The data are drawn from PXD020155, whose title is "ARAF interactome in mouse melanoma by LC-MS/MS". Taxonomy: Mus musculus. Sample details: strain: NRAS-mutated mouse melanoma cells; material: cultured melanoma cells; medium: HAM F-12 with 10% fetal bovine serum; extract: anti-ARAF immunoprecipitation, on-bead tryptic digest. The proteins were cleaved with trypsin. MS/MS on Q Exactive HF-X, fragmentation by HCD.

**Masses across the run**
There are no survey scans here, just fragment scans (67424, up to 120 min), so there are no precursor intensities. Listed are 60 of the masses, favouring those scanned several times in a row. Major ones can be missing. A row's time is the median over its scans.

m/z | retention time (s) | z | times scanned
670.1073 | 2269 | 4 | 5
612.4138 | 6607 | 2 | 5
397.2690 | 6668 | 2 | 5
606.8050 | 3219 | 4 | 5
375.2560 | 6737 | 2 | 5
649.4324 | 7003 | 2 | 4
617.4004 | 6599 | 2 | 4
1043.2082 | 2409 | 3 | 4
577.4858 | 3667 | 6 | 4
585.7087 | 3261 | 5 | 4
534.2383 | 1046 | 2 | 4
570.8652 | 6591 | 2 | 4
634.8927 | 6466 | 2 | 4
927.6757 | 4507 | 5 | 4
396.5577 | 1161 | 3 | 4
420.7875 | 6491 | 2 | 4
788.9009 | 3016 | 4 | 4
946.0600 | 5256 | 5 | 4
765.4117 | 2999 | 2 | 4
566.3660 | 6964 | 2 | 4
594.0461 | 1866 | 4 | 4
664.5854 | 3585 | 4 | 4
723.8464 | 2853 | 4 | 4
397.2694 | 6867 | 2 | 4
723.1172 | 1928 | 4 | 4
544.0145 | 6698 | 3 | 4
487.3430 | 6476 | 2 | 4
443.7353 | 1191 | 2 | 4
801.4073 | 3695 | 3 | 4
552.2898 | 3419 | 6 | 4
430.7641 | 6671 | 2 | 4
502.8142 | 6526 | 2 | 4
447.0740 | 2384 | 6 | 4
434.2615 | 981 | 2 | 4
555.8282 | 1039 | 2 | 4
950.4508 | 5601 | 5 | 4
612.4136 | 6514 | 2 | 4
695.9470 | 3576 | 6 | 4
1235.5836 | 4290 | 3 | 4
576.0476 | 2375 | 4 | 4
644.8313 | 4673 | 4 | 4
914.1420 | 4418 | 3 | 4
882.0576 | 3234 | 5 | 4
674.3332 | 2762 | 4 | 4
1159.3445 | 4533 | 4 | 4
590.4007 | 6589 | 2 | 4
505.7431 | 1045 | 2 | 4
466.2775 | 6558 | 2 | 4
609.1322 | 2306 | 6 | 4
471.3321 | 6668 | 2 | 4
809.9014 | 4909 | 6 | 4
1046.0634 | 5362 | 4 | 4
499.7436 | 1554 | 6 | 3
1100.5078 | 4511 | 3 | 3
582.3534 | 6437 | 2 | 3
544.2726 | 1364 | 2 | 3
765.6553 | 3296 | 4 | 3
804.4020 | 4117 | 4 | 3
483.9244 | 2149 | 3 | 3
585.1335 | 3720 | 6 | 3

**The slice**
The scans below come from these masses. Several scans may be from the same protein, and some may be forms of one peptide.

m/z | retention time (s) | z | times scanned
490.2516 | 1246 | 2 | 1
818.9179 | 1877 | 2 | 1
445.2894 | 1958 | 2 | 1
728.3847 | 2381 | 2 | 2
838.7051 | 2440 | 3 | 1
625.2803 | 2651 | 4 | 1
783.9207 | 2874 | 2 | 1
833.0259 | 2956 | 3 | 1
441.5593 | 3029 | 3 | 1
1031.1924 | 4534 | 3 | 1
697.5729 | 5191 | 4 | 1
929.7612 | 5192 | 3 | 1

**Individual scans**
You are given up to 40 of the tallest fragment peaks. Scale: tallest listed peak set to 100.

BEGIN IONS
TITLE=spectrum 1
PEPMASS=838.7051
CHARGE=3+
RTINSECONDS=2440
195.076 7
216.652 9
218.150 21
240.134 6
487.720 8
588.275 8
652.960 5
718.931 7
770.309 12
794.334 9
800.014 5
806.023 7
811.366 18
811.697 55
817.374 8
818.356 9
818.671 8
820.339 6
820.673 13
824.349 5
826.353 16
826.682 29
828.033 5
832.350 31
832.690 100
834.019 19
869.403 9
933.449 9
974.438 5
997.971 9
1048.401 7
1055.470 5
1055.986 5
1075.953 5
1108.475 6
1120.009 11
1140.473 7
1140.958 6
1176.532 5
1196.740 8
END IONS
Best hit: QM[Oxidation]EDEKNSFREQLEEEEEAK, fairly confident
From: Myosin-9 (Myh9, Q8VDD5)
Peak identities:
* 218.15 = y2
* 869.40 = y14++
* 933.45 = y15++
* 997.97 = y16++
* 1120.01 = y18++
* 817.37 = b13-H2O++
* 1075.95 = b17-NH3++
* 1140.47 = b18-NH3++

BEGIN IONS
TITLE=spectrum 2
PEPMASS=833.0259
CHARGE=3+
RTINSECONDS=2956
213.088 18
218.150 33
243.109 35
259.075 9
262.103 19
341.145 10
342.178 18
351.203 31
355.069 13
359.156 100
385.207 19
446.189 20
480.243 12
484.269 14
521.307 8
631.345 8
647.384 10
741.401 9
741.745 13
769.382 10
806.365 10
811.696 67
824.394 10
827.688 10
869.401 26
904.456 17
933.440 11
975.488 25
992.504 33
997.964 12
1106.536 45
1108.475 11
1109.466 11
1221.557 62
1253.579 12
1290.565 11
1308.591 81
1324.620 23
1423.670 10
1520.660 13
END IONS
Relative to scan 1, the neutral mass is about 17.04 Da lighter. Shared peaks include that scan's y2, y14++, y15++ and y16++.
Best hit: [Gln->pyro-Glu]-QM[Oxidation]EDEKNSFREQLEEEEEAK, fairly confident
From: Myosin-9 (Myh9, Q8VDD5)
Peak identities:
* 218.15 = y2
* 869.40 = y14++
* 933.44 = y15++
* 997.96 = y16++
* 259.08 = b2
* 811.70 = p-CH4SO+++

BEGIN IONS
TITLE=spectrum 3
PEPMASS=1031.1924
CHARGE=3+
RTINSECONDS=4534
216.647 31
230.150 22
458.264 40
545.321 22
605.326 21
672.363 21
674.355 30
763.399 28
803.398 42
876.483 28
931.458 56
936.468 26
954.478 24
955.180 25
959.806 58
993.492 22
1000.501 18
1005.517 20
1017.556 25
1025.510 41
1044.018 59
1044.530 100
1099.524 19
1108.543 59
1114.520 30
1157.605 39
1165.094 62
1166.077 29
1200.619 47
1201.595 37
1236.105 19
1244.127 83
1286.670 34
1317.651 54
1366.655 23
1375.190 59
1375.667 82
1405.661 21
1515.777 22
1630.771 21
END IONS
Best hit: LTKDFSALESQLQDTQELLQEENRQK, confident
From: Myosin-9 (Myh9, Q8VDD5)
Peak identities:
* 545.32 = y4
* 674.36 = y5
* 803.40 = y6
* 931.46 = y7
* 1044.53 = y8
* 1157.61 = y9
* 1286.67 = y10
* 1515.78 = y12
* 1630.77 = y13
* 936.47 = y15++
* 1000.50 = y16++
* 1044.02 = y17++
* 1108.54 = y18++
* 1165.09 = y19++
* 1200.62 = y20++
* 1244.13 = y21++
* 1317.65 = y22++
* 1375.19 = y23++
* 959.81 = y24+++
* 993.49 = y25+++
* 458.26 = b4
* 605.33 = b5
* 763.40 = b7
* 876.48 = b8
* 1005.52 = b9
* 1099.52 = y18-H2O++
* 1366.66 = y23-NH3++
* 1025.51 = p-NH3+++
* 230.15 = internal TK

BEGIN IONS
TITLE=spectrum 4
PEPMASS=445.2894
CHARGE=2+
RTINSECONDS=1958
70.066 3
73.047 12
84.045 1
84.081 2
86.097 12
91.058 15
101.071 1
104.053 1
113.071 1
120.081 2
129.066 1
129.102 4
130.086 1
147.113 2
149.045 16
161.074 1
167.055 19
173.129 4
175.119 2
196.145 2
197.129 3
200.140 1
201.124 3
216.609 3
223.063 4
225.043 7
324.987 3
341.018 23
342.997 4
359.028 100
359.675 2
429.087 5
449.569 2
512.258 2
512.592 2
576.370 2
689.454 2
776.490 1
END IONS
Best hit: LSLSTKLK, fairly confident
From: Myosin-9 (Myh9, Q8VDD5)
Peak identities:
* 147.11 = y1
* 576.37 = y5
* 689.45 = y6
* 776.49 = y7
* 201.12 = b2
* 129.10 = y1-H2O
* 130.09 = y1-NH3
* 173.13 = a2
* 84.08 = immonium K-NH3
* 86.10 = immonium L/I

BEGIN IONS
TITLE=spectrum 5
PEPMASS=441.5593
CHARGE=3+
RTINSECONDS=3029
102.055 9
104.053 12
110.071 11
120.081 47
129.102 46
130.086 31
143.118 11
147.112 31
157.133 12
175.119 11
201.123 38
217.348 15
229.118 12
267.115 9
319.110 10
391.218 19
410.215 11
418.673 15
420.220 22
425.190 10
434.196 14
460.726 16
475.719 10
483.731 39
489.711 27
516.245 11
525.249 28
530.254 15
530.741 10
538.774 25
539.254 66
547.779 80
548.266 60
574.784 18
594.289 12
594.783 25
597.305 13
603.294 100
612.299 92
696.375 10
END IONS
Best hit: no confident match

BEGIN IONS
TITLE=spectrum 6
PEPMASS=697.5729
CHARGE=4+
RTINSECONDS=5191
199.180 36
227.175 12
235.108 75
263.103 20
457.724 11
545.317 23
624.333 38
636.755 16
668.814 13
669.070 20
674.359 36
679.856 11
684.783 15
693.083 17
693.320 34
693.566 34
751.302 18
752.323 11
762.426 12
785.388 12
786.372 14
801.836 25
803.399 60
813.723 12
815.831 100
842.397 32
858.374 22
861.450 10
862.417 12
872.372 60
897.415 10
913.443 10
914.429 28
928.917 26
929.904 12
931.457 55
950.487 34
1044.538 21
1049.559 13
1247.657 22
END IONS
Best hit: DFSALESQLQDTQELLQEENRQK + a calcium ion in place of two protons (+37.947 Da) (site open), tentative
From: Myosin-9 (Myh9, Q8VDD5), if the peptide is right
Peak identities:
* 545.32 = y4
* 674.36 = y5
* 803.40 = y6
* 931.46 = y7
* 1044.54 = y8
* 842.40 = y21+++
* 668.81 = y22++++
* 263.10 = b2
* 785.39 = y6-H2O
* 786.37 = y6-NH3
* 913.44 = y7-H2O
* 914.43 = y7-NH3
* 457.72 = y7-NH3++
* 235.11 = a2
* 693.32 = p-NH3++++
* 199.18 = internal LL-CO
* 227.18 = internal LL
* 669.07 = y22++++ iso1
* 693.57 = p-NH3++++ iso1

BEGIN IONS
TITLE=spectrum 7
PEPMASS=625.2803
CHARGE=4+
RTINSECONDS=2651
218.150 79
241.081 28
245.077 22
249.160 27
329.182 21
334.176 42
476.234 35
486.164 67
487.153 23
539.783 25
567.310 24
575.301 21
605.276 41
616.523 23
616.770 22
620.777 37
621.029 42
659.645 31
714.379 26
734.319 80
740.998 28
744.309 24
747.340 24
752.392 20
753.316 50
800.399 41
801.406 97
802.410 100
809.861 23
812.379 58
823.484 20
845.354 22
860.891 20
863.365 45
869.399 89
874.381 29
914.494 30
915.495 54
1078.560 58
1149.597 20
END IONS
Best hit: QMEDEKNSFREQLEEEEEAK, fairly confident
From: Myosin-9 (Myh9, Q8VDD5)
Peak identities:
* 218.15 = y2
* 476.23 = y4
* 605.28 = y5
* 734.32 = y6
* 863.37 = y7
* 812.38 = y13++
* 869.40 = y14++
* 329.18 = y3-H2O
* 845.35 = y7-H2O
* 860.89 = y14-NH3++
* 486.16 = b4-H2O
* 487.15 = b4-NH3
* 753.32 = b12-NH3++
* 809.86 = b13-NH3++
* 874.38 = b14-NH3++
* 620.78 = p-H2O++++
* 621.03 = p-NH3++++
* 245.08 = internal ED

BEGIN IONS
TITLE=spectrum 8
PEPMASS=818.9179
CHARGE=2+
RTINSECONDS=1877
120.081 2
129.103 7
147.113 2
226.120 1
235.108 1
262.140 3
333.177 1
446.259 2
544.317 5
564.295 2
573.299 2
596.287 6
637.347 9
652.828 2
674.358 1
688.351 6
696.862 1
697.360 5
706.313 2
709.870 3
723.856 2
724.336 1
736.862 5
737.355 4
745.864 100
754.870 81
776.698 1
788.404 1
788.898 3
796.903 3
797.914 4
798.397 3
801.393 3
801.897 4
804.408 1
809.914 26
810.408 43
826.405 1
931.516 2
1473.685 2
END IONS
Best hit: FSEGERVRTELADK, confident
From: Myosin-9 (Myh9, Q8VDD5)
Peak identities:
* 147.11 = y1
* 262.14 = y2
* 333.18 = y3
* 446.26 = y4
* 931.52 = y8
* 544.32 = y9++
* 637.35 = y11++
* 235.11 = b2
* 706.31 = b6
* 596.29 = b10++
* 652.83 = b11++
* 688.35 = b12++
* 745.86 = b13++
* 129.10 = y1-H2O
* 1473.69 = b13-NH3
* 736.86 = b13-H2O++
* 737.36 = b13-NH3++
* 809.91 = p-H2O++
* 810.41 = p-NH3++
* 120.08 = immonium F

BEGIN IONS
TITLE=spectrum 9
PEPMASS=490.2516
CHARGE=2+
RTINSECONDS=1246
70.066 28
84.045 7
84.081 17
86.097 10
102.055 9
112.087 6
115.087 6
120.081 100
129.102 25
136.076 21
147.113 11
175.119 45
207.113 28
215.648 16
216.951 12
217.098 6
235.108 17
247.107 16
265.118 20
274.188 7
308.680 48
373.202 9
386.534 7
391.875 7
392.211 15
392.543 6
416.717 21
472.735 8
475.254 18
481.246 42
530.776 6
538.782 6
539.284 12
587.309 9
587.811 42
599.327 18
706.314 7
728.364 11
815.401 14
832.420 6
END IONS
Against scan 8, this peptide measures about 657.33 Da lighter. Recurring here: scan 8's b2 and b6. Shifted by that mass, divided by the ion's charge: that scan's y8 to 274.19 (y2 here), y11++ to 308.68 (y5++ here).
Best hit: FSEGERVR, confident
From: Myosin-9 (Myh9, Q8VDD5)
Peak identities:
* 175.12 = y1
* 274.19 = y2
* 308.68 = y5++
* 373.20 = y6++
* 832.42 = y7
* 416.72 = y7++
* 235.11 = b2
* 706.31 = b6
* 599.33 = y5-NH3
* 728.36 = y6-NH3
* 815.40 = y7-NH3
* 217.10 = b2-H2O
* 207.11 = a2
* 481.25 = p-H2O++
* 84.05 = immonium E-H2O
* 102.06 = immonium E
* 112.09 = immonium R-NH3
* 120.08 = immonium F

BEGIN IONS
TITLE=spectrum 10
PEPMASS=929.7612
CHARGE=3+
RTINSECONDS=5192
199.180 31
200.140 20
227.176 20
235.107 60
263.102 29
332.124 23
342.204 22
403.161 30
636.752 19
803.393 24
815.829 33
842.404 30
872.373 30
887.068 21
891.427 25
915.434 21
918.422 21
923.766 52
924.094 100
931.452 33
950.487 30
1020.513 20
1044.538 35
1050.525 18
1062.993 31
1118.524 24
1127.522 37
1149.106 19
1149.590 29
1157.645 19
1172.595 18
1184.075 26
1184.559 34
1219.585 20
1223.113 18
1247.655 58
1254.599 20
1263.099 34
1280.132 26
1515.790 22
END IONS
Best hit: DFSALESQLQDTQELLQEENRQK plus a calcium ion in place of two protons (+37.947 Da), site not determined, tentative
From: Myosin-9 (Myh9, Q8VDD5), if the peptide is right
Peak identities:
* 803.39 = y6
* 931.45 = y7
* 1044.54 = y8
* 1157.65 = y9
* 1515.79 = y12
* 1062.99 = y17++
* 1127.52 = y18++
* 1184.08 = y19++
* 1219.59 = y20++
* 1263.10 = y21++
* 842.40 = y21+++
* 891.43 = y22+++
* 263.10 = b2
* 1118.52 = y18-H2O++
* 1254.60 = y21-NH3++
* 332.12 = b3-H2O
* 403.16 = b4-H2O
* 235.11 = a2
* 923.77 = p-H2O+++
* 924.09 = p-NH3+++
* 199.18 = internal LL-CO
* 227.18 = internal LL

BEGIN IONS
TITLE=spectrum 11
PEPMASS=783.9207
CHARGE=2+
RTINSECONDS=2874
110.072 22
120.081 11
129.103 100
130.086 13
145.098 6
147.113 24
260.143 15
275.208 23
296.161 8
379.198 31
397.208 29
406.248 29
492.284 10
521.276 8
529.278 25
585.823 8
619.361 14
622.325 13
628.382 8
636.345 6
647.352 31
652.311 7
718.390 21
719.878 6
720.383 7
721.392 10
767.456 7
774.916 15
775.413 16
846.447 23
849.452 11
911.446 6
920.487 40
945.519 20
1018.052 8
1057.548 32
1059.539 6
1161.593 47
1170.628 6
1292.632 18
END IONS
Best hit: [Gln->pyro-Glu]-QIATLHAQVTDMKK, confident
From: Myosin-9 (Myh9, Q8VDD5)
Peak identities:
* 147.11 = y1
* 275.21 = y2
* 406.25 = y3
* 521.28 = y4
* 622.33 = y5
* 721.39 = y6
* 849.45 = y7
* 920.49 = y8
* 1057.55 = y9
* 529.28 = y9++
* 1170.63 = y10
* 585.82 = y10++
* 636.35 = y11++
* 296.16 = b3
* 397.21 = b4
* 647.35 = b6
* 718.39 = b7
* 846.45 = b8
* 945.52 = b9
* 1161.59 = b11
* 1292.63 = b12
* 129.10 = y1-H2O
* 130.09 = y1-NH3
* 379.20 = b4-H2O
* 492.28 = b5-H2O
* 619.36 = a6
* 774.92 = p-H2O++
* 775.41 = p-NH3++
* 260.14 = internal MK
* 110.07 = immonium H

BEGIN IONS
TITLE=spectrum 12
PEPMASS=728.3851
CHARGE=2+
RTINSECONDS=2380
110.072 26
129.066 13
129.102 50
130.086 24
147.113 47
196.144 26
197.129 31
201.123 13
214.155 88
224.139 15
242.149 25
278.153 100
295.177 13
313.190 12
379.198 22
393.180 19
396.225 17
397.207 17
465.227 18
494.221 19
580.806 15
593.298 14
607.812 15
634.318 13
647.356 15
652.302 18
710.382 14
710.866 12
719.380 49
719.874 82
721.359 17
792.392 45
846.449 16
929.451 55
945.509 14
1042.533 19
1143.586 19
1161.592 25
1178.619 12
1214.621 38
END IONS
Best hit: QIATLHAQVTDMK, confident
From: Myosin-9 (Myh9, Q8VDD5)
Peak identities:
* 147.11 = y1
* 278.15 = y2
* 393.18 = y3
* 494.22 = y4
* 593.30 = y5
* 721.36 = y6
* 792.39 = y7
* 929.45 = y8
* 465.23 = y8++
* 1042.53 = y9
* 1143.59 = y10
* 1214.62 = y11
* 607.81 = y11++
* 242.15 = b2
* 313.19 = b3
* 1178.62 = b11
* 129.10 = y1-H2O
* 130.09 = y1-NH3
* 224.14 = b2-H2O
* 295.18 = b3-H2O
* 396.23 = b4-H2O
* 397.21 = b4-NH3
* 647.36 = b6-NH3
* 846.45 = b8-NH3
* 945.51 = b9-NH3
* 1161.59 = b11-NH3
* 580.81 = b11-H2O++
* 214.16 = a2
* 719.38 = p-H2O++
* 719.87 = p-NH3++
* 201.12 = internal VT
* 110.07 = immonium H

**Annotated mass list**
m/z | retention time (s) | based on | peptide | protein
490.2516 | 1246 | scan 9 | FSEGERVR | Myh9
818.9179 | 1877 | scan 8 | FSEGERVRTELADK | Myh9
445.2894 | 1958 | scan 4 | LSLSTKLK | Myh9
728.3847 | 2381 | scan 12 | QIATLHAQVTDMK | Myh9
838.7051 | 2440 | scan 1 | QM[Oxidation]EDEKNSFREQLEEEEEAK | Myh9
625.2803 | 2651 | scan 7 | QMEDEKNSFREQLEEEEEAK | Myh9
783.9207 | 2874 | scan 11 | [Gln->pyro-Glu]-QIATLHAQVTDMKK | Myh9
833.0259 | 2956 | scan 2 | [Gln->pyro-Glu]-QM[Oxidation]EDEKNSFREQLEEEEEAK | Myh9
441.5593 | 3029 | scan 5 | unknown | -
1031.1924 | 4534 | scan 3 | LTKDFSALESQLQDTQELLQEENRQK | Myh9
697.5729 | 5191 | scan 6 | DFSALESQLQDTQELLQEENRQK with a calcium ion in place of two protons (+37.947 Da) (unlocalised) (only a guess) | Myh9, if the peptide is right
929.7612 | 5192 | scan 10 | DFSALESQLQDTQELLQEENRQK plus a calcium ion in place of two protons (+37.947 Da), site not determined (only a guess) | Myh9, if the peptide is right

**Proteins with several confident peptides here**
- Scans 1, 2, 3, 4, 7, 8, 9, 11 and 12: 7 peptides of Myosin-9 (Myh9, Q8VDD5). These scans cover residues 1261-1274, 1299-1352 and 1358-1371 of its 1960 residues. Scans 6 and 10 may belong here too.